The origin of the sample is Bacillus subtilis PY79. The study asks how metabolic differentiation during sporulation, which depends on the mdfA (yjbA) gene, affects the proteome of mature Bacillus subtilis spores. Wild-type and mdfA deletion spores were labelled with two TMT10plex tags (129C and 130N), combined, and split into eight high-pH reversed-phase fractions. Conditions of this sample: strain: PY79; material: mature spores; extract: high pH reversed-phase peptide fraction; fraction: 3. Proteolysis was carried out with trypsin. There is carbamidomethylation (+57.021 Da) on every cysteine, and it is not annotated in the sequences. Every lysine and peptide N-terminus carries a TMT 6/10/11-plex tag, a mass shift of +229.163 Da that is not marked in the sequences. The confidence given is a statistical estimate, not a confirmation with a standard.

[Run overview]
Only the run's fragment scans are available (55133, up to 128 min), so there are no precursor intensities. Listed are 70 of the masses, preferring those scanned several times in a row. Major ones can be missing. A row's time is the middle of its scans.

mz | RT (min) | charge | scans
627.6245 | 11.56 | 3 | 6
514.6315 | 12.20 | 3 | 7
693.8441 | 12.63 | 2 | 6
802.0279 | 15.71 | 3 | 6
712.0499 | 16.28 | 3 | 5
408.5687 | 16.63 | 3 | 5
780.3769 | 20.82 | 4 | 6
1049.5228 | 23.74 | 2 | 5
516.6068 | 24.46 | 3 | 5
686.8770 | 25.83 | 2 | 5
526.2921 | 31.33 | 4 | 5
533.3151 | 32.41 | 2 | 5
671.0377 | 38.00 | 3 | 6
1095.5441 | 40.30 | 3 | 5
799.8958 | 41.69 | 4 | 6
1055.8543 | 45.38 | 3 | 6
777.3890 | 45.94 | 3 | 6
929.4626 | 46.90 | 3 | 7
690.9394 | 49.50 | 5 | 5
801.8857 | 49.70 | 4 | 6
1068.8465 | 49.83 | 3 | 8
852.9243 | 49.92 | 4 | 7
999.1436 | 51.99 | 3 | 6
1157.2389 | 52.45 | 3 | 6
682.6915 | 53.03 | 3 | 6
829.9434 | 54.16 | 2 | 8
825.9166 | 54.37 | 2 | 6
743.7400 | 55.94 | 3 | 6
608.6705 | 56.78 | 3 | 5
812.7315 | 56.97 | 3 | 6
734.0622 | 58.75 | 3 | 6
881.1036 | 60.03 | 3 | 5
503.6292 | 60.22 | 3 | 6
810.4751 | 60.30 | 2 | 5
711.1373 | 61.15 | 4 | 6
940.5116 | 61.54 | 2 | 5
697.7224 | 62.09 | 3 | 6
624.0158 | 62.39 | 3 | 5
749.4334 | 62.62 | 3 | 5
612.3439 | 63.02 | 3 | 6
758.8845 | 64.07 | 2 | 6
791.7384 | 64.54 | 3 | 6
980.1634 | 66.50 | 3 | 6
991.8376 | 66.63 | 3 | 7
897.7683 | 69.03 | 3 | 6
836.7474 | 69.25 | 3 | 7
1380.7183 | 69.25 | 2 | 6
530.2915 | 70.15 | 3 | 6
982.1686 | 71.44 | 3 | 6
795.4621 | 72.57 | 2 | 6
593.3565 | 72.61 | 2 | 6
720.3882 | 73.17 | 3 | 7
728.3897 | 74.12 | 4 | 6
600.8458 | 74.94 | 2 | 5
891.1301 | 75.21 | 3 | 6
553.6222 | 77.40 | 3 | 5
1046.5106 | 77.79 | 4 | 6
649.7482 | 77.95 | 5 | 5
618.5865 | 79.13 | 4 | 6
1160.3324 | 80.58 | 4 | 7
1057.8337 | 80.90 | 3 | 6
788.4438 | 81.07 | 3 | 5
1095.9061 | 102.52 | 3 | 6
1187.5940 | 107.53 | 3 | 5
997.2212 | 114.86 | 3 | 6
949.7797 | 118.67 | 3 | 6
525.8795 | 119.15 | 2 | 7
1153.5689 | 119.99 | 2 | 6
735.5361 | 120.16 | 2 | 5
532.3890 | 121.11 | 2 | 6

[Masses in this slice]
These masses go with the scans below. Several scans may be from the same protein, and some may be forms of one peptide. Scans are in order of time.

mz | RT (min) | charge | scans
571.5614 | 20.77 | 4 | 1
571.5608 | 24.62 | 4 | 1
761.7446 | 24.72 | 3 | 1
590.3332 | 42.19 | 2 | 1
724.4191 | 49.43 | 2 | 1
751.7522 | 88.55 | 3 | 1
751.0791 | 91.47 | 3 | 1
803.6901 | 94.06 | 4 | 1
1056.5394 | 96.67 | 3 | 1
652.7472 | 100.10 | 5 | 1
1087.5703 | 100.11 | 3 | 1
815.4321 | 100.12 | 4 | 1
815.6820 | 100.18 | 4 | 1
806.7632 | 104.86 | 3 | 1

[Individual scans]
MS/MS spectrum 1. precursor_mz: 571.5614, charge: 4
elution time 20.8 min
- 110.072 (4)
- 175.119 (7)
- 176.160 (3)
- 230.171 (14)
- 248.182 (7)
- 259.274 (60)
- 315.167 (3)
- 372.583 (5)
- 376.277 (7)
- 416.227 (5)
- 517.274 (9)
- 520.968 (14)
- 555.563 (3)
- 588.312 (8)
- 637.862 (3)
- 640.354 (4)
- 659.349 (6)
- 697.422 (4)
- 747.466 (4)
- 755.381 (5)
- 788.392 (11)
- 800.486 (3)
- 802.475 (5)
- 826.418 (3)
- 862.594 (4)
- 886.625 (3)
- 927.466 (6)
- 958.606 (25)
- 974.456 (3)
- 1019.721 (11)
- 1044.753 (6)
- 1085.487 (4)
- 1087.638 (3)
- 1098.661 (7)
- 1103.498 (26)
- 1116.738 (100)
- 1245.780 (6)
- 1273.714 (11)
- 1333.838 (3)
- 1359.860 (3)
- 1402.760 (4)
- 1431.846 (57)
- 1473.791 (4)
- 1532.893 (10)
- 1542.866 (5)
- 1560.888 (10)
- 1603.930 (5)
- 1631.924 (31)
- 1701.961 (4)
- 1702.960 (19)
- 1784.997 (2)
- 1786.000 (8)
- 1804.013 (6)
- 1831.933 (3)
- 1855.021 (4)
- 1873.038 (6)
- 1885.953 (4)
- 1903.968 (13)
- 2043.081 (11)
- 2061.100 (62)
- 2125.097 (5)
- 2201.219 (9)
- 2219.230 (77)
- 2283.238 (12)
Call: GKKDEADEAATSAM[Oxidation]R (very high)
Marked peaks:
ion	m/z
y1	175.119
whole tag	230.171
y4-CH4SO	416.227
y5-CH4SO	517.274
b8^3	520.968
prec-CH4SO^4	555.563
y6-CH4SO	588.312
y7-CH4SO	659.349
y8-CH4SO	788.392
y10-CH4SO	974.456
y11-CH4SO	1103.498
b4	1116.738
b5	1245.780
b7	1431.846
a8	1532.893
b8-H2O	1542.866
b8	1560.888
a9	1603.930
b9	1631.924
b10	1702.960
b11-H2O	1786.000
b11	1804.013
b12-H2O	1873.038
prec	2283.238

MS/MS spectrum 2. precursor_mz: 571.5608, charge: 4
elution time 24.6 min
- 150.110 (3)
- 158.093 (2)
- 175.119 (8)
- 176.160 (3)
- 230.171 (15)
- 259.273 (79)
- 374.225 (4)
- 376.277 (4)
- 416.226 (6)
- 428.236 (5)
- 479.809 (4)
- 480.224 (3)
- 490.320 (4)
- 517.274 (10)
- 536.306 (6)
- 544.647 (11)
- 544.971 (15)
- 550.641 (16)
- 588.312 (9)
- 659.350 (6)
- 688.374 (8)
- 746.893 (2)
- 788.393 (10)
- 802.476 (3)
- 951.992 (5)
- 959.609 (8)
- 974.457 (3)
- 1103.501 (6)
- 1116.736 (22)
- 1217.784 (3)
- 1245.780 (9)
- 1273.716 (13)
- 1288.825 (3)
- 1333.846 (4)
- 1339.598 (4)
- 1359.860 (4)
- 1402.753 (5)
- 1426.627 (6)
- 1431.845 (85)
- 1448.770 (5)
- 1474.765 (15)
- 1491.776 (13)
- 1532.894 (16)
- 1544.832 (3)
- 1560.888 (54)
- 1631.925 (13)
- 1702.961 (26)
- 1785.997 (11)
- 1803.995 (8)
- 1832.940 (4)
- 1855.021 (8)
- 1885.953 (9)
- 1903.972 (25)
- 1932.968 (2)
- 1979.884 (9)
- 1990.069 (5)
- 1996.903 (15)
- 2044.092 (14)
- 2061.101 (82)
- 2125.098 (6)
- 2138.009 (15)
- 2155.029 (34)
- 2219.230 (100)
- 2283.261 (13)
Same precursor as scan 1, but 4 min later. The peaks in common include scan 1's b4, b5, b7, b8, b9, b10, b11 and y1.
Call: GKKDEADEAATSAM[Oxidation]R (very high)
Marked peaks:
ion	m/z
y1-NH3	158.093
y1	175.119
whole tag	230.171
y4-CH4SO	416.226
y4	480.224
y5-CH4SO	517.274
b9^3	544.647
y6-CH4SO	588.312
y7-CH4SO	659.350
y8-CH4SO	788.393
y10-CH4SO	974.457
y11-CH4SO	1103.501
b4	1116.736
a5	1217.784
b5	1245.780
b7	1431.845
a8	1532.894
b8	1560.888
b9	1631.925
b10	1702.961
b11-H2O	1785.997
b11	1803.995

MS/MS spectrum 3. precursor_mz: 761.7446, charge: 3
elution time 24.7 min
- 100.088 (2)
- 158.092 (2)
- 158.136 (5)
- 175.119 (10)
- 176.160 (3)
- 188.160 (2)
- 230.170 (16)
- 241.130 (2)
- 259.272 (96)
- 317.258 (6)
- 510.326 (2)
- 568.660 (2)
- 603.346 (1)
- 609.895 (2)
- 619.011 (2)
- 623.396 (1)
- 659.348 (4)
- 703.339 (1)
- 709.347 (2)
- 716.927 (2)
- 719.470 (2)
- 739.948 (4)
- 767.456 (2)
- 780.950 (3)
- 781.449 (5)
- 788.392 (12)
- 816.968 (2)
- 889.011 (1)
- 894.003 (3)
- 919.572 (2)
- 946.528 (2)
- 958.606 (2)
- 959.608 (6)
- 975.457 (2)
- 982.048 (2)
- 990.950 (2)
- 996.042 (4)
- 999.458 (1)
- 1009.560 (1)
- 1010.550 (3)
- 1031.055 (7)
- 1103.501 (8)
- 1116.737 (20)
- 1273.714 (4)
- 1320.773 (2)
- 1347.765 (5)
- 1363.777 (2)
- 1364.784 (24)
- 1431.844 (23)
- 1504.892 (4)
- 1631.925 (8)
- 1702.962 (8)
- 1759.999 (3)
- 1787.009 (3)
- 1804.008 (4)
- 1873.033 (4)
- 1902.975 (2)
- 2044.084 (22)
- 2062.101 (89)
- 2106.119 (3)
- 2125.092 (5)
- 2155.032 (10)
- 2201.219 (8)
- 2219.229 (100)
The same neutral mass as scan 2, in a different charge state and at about the same time. The peaks in common include scan 2's b4, b7, b9, b10, b11 and y1.
Call: GKKDEADEAATSAM[Oxidation]R (high)
Marked peaks:
ion	m/z
y1-NH3	158.092
y1	175.119
whole tag	230.170
b5^2	623.396
y7-CH4SO	659.348
b8^2	780.950
y8-CH4SO	788.392
b11-NH3^2	894.003
y11-CH4SO	1103.501
b4	1116.737
b7	1431.844
b9	1631.925
b10	1702.962
b11	1804.008
b12-H2O	1873.033

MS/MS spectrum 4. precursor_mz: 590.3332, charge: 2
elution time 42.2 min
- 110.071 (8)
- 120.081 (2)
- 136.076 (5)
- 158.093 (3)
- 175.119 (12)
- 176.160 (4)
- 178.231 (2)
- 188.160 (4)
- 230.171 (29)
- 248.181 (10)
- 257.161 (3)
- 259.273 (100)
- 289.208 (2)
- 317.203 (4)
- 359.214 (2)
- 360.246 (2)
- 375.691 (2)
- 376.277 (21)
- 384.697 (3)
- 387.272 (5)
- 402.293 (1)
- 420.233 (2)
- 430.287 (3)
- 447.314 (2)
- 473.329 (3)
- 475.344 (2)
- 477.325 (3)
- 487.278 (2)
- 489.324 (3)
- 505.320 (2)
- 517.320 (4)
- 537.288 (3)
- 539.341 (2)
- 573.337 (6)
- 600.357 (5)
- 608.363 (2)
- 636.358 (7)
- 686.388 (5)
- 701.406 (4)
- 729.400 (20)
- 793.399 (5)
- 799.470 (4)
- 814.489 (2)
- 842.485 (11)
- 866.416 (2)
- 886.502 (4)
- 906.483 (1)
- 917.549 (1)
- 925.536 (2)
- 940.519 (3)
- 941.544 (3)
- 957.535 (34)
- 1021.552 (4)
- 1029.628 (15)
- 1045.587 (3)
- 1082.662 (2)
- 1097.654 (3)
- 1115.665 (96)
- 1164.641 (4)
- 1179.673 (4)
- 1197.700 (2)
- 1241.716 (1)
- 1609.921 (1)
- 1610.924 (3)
Call: SLSM[Oxidation]ELVR (high)
Marked peaks:
ion	m/z
y1-NH3	158.093
y1	175.119
whole tag	230.171
y2-NH3	257.161
a1	289.208
b1	317.203
y6^2	375.691
y3	387.272
a2	402.293
b2	430.287
a3	489.324
b3	517.320
b4-CH4SO	600.357
y6-CH4SO	686.388
b5-CH4SO	729.400
b5	793.399
y7-CH4SO	799.470
b6-CH4SO	842.485
b6	906.483

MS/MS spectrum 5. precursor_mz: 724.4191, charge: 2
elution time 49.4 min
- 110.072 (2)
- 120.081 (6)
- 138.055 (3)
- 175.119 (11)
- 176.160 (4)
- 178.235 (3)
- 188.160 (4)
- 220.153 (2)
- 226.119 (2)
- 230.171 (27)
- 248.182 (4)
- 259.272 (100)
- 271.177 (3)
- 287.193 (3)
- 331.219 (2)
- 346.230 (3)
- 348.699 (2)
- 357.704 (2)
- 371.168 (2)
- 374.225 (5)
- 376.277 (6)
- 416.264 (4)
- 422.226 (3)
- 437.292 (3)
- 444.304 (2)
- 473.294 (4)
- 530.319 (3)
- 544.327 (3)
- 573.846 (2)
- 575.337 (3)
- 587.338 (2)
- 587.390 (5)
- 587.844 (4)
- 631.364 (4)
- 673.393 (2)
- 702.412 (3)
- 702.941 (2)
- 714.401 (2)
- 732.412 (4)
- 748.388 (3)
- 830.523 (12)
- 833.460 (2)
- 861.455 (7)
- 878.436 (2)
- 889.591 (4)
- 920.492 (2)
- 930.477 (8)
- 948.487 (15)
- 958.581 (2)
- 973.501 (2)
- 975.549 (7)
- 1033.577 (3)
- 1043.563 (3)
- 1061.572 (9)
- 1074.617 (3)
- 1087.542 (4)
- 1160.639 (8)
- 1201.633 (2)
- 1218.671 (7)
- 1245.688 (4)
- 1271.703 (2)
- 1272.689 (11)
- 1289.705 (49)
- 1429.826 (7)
Call: GSVGTTESLVIR (very high)
Marked peaks:
ion	m/z
y1	175.119
whole tag	230.171
y2-NH3	271.177
b1	287.193
a2	346.230
b2	374.225
b3	473.294
b4	530.319
y5	587.390
b5	631.364
b6-H2O	714.401
b6	732.412
a7	833.460
b7	861.455
a8	920.492
b8-H2O	930.477
b8	948.487
y9	975.549
a9	1033.577
b9-H2O	1043.563
b9	1061.572
y10	1074.617
b10	1160.639

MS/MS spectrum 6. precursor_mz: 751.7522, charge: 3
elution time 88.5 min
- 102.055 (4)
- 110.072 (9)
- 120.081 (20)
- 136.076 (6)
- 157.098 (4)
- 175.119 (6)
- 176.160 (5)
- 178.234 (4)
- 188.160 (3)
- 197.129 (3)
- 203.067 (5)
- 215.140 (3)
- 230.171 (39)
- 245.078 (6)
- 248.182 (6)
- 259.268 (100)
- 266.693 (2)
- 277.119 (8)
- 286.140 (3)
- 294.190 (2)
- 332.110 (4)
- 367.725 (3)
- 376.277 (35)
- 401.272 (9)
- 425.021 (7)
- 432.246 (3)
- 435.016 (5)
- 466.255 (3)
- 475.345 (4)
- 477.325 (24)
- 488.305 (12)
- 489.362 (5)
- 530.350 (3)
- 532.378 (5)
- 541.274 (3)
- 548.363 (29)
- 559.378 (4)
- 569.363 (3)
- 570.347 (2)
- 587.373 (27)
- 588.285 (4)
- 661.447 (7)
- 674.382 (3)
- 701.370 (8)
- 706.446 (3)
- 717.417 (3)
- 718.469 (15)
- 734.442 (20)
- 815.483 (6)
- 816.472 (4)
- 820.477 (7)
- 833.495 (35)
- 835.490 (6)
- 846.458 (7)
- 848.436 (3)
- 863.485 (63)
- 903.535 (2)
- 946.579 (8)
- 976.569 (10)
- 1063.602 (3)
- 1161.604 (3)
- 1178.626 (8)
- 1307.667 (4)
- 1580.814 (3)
Call: GDDAIFAATGVTDGELLK with an M+2 precursor (low)
Marked peaks:
ion	m/z
imm E	102.055
imm F	120.081
whole tag	230.171
y1	376.277
y2	489.362
b4	588.285
b5	701.370
b6	848.436
y6	903.535

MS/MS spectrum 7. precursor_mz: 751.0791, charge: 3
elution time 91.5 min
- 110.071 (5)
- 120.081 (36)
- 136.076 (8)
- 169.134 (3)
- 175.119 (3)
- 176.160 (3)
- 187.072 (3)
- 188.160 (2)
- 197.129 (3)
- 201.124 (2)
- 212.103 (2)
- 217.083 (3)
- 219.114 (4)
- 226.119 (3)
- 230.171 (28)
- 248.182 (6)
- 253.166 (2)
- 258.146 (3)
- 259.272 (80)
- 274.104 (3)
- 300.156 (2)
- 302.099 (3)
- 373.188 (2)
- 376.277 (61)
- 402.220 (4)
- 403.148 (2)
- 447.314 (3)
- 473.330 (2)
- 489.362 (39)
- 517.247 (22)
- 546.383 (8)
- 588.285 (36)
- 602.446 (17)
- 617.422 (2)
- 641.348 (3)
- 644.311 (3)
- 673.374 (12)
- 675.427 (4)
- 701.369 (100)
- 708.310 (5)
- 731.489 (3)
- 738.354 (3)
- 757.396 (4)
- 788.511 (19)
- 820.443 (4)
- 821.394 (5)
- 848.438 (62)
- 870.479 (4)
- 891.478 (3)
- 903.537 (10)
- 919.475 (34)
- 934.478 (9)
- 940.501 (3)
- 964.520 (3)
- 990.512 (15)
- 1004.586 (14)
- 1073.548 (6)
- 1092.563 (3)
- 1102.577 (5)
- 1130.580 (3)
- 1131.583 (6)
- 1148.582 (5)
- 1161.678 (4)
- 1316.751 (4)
Call: GDDAIFAATGVTDGELLK (very high)
Marked peaks:
ion	m/z
imm F	120.081
DA internal	187.072
VT internal	201.124
TD internal	217.083
FA internal	219.114
whole tag	230.171
TGV internal	258.146
TDG internal	274.104
DAI internal	300.156
DDA internal	302.099
y1	376.277
b2	402.220
TDGE internal	403.148
y2	489.362
b3	517.247
b4	588.285
y3	602.446
a5	673.374
b5	701.369
y4	731.489
y5	788.511
a6	820.443
b6	848.438
a7	891.478
y6	903.537
b7	919.475
b8	990.512
y7	1004.586
b9-H2O	1073.548
b10-H2O	1130.580
b10	1148.582

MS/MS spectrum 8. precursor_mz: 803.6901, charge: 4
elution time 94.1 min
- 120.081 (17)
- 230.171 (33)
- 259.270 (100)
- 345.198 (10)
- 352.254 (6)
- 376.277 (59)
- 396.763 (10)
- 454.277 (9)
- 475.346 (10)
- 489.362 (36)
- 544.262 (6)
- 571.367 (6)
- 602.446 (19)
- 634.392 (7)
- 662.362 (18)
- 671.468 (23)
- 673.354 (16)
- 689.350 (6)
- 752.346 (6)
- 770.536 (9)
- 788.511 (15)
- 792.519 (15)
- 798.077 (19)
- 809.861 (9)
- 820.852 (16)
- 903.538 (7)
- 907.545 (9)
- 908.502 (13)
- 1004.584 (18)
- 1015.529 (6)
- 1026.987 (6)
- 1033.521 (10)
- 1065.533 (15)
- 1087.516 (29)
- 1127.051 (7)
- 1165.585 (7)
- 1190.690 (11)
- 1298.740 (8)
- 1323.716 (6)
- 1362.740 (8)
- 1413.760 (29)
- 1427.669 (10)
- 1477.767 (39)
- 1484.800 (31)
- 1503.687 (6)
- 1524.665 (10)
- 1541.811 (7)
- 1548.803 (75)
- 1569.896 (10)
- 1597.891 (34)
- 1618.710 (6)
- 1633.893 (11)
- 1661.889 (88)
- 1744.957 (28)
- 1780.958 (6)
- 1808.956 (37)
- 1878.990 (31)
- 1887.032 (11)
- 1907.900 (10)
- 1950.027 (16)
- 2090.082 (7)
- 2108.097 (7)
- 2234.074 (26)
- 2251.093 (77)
Relative to scan 7, the neutral mass is about 960.52 Da heavier. Recurring here: that scan's y1, y2, y3, y5, y6 and y7. Moved by the same mass: scan 7's b2 to 1362.740 (b8 here), b3 to 1477.767 (b9 here), b4 to 1548.803 (b10 here), b5 to 1661.889 (b11 here), b6 to 1808.956 (b12 here).
Call: M[Oxidation]EDLVKGDDAIFAATGVTDGELLK (very high)
Marked peaks:
ion	m/z
imm F	120.081
whole tag	230.171
y1	376.277
y2	489.362
y3	602.446
b8-NH3^2	673.354
y5	788.511
y6	903.538
y7	1004.584
b6	1190.690
b8-CH4SO	1298.740
b8	1362.740
b9-CH4SO	1413.760
b9	1477.767
b10-CH4SO	1484.800
b10	1548.803
b11-CH4SO	1597.891
a11	1633.893
b11	1661.889
b12-CH4SO	1744.957
a12	1780.958
b12	1808.956
b14-CH4SO	1887.032

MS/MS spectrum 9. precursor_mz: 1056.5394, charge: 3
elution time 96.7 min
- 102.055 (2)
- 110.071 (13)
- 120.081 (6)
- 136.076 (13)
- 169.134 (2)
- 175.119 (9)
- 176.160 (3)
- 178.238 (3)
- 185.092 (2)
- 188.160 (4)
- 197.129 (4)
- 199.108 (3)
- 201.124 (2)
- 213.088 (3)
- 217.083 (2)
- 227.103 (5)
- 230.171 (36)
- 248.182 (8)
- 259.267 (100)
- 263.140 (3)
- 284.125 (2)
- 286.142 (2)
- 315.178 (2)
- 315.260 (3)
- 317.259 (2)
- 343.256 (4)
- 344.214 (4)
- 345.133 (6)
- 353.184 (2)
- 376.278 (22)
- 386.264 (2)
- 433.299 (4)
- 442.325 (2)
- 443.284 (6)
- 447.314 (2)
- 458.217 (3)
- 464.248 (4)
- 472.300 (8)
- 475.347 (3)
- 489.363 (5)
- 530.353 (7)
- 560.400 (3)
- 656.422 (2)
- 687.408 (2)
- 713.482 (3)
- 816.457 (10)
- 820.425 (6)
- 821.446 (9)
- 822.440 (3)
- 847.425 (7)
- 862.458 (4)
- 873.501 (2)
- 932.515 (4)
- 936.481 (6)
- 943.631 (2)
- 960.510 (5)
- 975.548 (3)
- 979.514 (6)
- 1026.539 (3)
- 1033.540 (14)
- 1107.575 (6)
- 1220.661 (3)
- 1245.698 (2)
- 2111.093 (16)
Call: NVPFEYQISGAADETAVLPN[Deamidated]GYLIEAR (moderate)
Marked peaks:
ion	m/z
imm E	102.055
imm F	120.081
imm Y	136.076
y1	175.119
whole tag	230.171
b1	344.214
b2	443.284
b4	687.408
b5	816.457
y7	821.446
y8	936.481
b6	979.514
y9	1033.540
b7	1107.575
b8	1220.661
y11	1245.698

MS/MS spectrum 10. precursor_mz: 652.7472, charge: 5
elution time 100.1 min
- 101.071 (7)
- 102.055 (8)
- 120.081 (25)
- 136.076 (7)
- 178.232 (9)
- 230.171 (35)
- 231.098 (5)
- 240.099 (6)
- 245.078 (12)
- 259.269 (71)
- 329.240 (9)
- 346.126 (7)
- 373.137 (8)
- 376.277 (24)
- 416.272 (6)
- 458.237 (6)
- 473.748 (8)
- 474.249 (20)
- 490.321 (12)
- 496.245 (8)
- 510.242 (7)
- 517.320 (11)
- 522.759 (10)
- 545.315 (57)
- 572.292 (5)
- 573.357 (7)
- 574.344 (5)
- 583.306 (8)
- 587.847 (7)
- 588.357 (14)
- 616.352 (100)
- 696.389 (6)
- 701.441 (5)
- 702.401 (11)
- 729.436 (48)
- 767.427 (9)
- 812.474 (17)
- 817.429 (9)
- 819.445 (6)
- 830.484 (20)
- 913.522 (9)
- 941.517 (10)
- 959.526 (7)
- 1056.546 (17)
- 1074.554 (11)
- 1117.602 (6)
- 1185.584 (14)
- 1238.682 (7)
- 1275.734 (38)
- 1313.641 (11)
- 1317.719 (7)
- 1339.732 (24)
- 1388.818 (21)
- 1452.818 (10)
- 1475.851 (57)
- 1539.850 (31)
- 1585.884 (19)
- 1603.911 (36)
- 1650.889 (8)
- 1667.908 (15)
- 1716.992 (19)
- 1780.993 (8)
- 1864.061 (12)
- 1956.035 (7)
Call: VSEALTEDEQFLQSLTKDEM[Oxidation]NK with an M+1 precursor (very high)
Marked peaks:
ion	m/z
imm Q	101.071
imm E	102.055
imm F	120.081
whole tag	230.171
TE internal	231.098
ED internal	245.078
b1	329.240
TED internal	346.126
DEQ internal	373.137
y1	376.277
b2	416.272
y2	490.321
a3	517.320
b3	545.315
y3-CH4SO	573.357
TKD internal	574.344
a4	588.357
b4	616.352
a5	701.441
y4-CH4SO	702.401
b5	729.436
b6-H2O	812.474
y5-CH4SO	817.429
b6	830.484
b7-H2O	941.517
b7	959.526
b8-H2O	1056.546
b8	1074.554
b9-H2O	1185.584
y6	1238.682
y7-CH4SO	1275.734
b10-H2O	1313.641
y7	1339.732
y8-CH4SO	1388.818
y8	1452.818
y9-CH4SO	1475.851
y9	1539.850
y10-CH4SO	1603.911
y10-NH3	1650.889
y10	1667.908
y11-CH4SO	1716.992
y11	1780.993
y12-CH4SO	1864.061

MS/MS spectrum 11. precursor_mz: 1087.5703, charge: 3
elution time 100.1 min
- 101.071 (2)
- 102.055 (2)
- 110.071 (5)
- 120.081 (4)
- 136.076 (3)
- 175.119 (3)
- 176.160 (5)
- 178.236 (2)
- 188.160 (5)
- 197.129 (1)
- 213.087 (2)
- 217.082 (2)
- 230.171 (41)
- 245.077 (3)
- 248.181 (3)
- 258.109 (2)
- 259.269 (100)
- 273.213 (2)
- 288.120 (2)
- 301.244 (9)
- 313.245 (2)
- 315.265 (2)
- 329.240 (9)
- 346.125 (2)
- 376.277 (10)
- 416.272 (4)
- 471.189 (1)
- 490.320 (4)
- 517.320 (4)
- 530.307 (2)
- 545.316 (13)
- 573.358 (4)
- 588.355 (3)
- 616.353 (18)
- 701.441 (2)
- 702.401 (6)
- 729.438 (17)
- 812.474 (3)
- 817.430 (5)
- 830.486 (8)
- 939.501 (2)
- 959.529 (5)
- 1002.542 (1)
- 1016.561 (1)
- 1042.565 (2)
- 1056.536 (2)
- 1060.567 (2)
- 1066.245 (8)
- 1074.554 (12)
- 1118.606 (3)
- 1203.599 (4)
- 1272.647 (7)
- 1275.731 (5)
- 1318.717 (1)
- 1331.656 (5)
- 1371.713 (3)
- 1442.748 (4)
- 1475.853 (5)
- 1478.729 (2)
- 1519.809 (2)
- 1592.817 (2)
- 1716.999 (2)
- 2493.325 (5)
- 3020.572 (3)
Call: VSEALTEDEQFLQSLTKDEM[Oxidation]NK with an M+2 precursor (high); else VSEALTEDEQFLQ[Deamidated]SLTKDEM[Oxidation]NK with an M+1 precursor (very low)
Deamidation and a 13C precursor both add about 1 Da.
Marked peaks for the leading candidate:
ion	m/z
imm Q	101.071
imm E	102.055
imm F	120.081
whole tag	230.171
SEA internal	288.120
a1	301.244
b1	329.240
TED internal	346.125
y1	376.277
b2	416.272
y2	490.320
a3	517.320
b3	545.316
y3-CH4SO	573.358
a4	588.355
b4	616.353
a5	701.441
y4-CH4SO	702.401
b5	729.438
b6-H2O	812.474
y5-CH4SO	817.430
b6	830.486
b7	959.529
b8-H2O	1056.536
b8	1074.554
b9	1203.599
y7-CH4SO	1275.731
b10	1331.656
y9-CH4SO	1475.853
b11	1478.729
y11-CH4SO	1716.999
b18	2493.325

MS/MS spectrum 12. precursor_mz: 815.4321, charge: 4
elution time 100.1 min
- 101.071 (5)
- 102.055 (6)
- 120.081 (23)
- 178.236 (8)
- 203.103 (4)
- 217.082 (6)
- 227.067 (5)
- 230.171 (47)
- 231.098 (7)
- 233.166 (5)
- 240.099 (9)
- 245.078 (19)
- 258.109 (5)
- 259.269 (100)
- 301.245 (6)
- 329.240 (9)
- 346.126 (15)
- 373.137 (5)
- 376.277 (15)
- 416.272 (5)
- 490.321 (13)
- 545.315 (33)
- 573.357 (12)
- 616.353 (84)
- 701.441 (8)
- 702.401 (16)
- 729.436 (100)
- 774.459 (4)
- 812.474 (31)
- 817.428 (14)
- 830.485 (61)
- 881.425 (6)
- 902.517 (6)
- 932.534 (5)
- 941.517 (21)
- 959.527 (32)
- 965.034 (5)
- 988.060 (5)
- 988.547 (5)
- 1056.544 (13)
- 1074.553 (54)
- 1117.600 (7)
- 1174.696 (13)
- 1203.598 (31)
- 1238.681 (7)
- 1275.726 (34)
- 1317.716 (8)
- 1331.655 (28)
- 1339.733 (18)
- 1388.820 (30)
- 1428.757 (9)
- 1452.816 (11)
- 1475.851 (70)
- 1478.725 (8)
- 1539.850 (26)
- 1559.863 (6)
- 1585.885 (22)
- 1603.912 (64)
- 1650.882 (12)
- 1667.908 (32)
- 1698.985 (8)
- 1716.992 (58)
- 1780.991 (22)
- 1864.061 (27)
Call: VSEALTEDEQFLQSLTKDEM[Oxidation]NK (very high)
Marked peaks:
ion	m/z
imm Q	101.071
imm E	102.055
imm F	120.081
TE-CO internal	203.103
SE internal	217.082
ED-H2O internal	227.067
whole tag	230.171
TE internal	231.098
EQ-H2O internal	240.099
ED internal	245.078
EQ internal	258.109
a1	301.245
b1	329.240
TED internal	346.126
DEQ internal	373.137
y1	376.277
b2	416.272
y2	490.321
b3	545.315
y3-CH4SO	573.357
b4	616.353
a5	701.441
y4-CH4SO	702.401
b5	729.436
b6-H2O	812.474
y5-CH4SO	817.428
b6	830.485
y5	881.425
b7-H2O	941.517
b7	959.527
b8-H2O	1056.544
b8	1074.553
b9	1203.598
y6	1238.681
b10	1331.655
y7	1339.733
y8-CH4SO	1388.820
y8	1452.816
y9-CH4SO	1475.851
b11	1478.725
y9	1539.850
y10-CH4SO	1603.912
y10-NH3	1650.882
y10	1667.908
y11-CH4SO	1716.992
y11	1780.991
y12-CH4SO	1864.061

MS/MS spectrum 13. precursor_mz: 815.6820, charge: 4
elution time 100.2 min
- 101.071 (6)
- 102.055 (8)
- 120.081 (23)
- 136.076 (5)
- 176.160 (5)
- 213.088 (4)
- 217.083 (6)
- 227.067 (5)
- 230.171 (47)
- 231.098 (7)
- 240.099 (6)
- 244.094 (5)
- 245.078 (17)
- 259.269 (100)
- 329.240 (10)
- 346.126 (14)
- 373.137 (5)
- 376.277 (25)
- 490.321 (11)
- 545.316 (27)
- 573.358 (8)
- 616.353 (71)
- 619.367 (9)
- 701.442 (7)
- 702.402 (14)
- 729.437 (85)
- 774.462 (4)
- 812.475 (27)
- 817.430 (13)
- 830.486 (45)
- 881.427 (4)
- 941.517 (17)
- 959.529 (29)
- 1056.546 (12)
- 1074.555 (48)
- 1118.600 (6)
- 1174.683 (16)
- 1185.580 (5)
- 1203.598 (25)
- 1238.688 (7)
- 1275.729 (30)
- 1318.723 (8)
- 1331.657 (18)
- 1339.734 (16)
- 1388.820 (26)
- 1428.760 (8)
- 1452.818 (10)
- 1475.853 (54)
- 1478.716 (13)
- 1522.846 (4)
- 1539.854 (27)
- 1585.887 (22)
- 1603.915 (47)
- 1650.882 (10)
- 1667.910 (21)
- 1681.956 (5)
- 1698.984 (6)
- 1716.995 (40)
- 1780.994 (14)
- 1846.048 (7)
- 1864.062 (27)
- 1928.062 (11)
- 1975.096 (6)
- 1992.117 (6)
Call: VSEALTEDEQFLQSLTKDEM[Oxidation]NK with an M+1 precursor (very high)
Marked peaks:
ion	m/z
imm Q	101.071
imm E	102.055
imm F	120.081
TE-H2O internal	213.088
SE internal	217.083
ED-H2O internal	227.067
whole tag	230.171
TE internal	231.098
ED internal	245.078
b1	329.240
TED internal	346.126
DEQ internal	373.137
y1	376.277
y2	490.321
b3	545.316
y3-CH4SO	573.358
b4	616.353
a5	701.442
y4-CH4SO	702.402
b5	729.437
b6-H2O	812.475
y5-CH4SO	817.430
b6	830.486
y5	881.427
b7-H2O	941.517
b7	959.529
b8-H2O	1056.546
b8	1074.555
y6-CH4SO	1174.683
b9-H2O	1185.580
b9	1203.598
y6	1238.688
y7-CH4SO	1275.729
b10	1331.657
y7	1339.734
y8-CH4SO	1388.820
y8	1452.818
y9-CH4SO	1475.853
b11	1478.716
y9	1539.854
y10-CH4SO	1603.915
y10-NH3	1650.882
y10	1667.910
y11-CH4SO	1716.995
y11	1780.994
y12-CH4SO	1864.062
y12	1928.062
y13-CH4SO	1992.117

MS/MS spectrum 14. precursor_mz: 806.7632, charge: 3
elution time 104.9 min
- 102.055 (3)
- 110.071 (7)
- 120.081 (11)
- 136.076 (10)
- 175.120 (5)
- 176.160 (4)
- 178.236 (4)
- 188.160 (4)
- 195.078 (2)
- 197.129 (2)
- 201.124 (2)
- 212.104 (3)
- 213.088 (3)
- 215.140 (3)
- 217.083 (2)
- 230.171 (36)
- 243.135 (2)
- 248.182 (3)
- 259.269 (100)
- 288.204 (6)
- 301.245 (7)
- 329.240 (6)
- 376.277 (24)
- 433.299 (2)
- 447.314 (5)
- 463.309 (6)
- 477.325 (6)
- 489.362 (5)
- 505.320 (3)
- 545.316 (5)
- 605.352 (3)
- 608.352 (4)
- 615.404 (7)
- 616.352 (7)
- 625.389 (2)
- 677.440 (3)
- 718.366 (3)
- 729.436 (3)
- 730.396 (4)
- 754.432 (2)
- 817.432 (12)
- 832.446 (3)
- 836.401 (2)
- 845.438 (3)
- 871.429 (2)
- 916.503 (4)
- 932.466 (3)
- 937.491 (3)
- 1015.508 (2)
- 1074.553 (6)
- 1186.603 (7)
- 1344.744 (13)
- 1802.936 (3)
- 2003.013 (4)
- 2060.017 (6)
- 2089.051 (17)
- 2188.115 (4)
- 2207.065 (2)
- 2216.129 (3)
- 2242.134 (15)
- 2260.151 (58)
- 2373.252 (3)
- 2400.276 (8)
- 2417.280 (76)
Against scan 12, the neutral mass is about 840.43 Da lighter. Recurring here: scan 12's b1, b3, b4, b5, b8 and y1.
Call: VSEALTEDEQFLQSLTK, carrying a sodium ion in place of a proton (+21.982 Da) at an undetermined site (high)
Marked peaks:
ion	m/z
imm E	102.055
imm F	120.081
whole tag	230.171
a1	301.245
b1	329.240
y1	376.277
y2	477.325
b3	545.316
b4	616.352
y4	677.440
b5	729.436
y12^2	845.438
y14^2	937.491
b8	1074.553
y9	1344.744
y13	1802.936
y15	2003.013

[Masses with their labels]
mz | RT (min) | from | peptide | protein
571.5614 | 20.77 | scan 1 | GKKDEADEAATSAM[Oxidation]R | glpX
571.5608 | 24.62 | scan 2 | GKKDEADEAATSAM[Oxidation]R | glpX
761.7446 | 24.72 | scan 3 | GKKDEADEAATSAM[Oxidation]R | glpX
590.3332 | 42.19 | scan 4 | SLSM[Oxidation]ELVR | glpX
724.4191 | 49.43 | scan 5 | GSVGTTESLVIR | glpX
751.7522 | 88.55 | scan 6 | GDDAIFAATGVTDGELLK with an M+2 precursor (uncertain) | glpX, if the peptide is right
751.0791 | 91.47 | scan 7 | GDDAIFAATGVTDGELLK | glpX
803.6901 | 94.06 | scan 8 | M[Oxidation]EDLVKGDDAIFAATGVTDGELLK | glpX
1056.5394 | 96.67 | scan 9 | NVPFEYQISGAADETAVLPN[Deamidated]GYLIEAR (uncertain) | tilS, if the peptide is right
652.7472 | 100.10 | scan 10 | VSEALTEDEQFLQSLTKDEM[Oxidation]NK with an M+1 precursor | tilS
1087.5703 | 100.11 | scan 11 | VSEALTEDEQFLQSLTKDEM[Oxidation]NK with an M+2 precursor | tilS
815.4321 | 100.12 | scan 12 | VSEALTEDEQFLQSLTKDEM[Oxidation]NK | tilS
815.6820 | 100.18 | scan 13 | VSEALTEDEQFLQSLTKDEM[Oxidation]NK with an M+1 precursor | tilS
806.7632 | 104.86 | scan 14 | VSEALTEDEQFLQSLTK and a sodium ion in place of a proton (+21.982 Da), position not fixed by the fragments | tilS

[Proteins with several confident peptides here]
- Scans 1, 2, 3, 4, 5, 7 and 8: 5 peptides of Fructose-1,6-bisphosphatase class 2 (glpX, Q03224). These scans cover residues 4-11, 27-41, 256-279 and 285-296 of its 321 residues. Scan 6 may belong here too.
- Scans 10, 11, 12, 13 and 14: 2 peptides of tRNA(Ile)-lysidine synthase (tilS, P37563). These scans cover residues 222-243 of its 472 residues. Scan 9 may belong here too.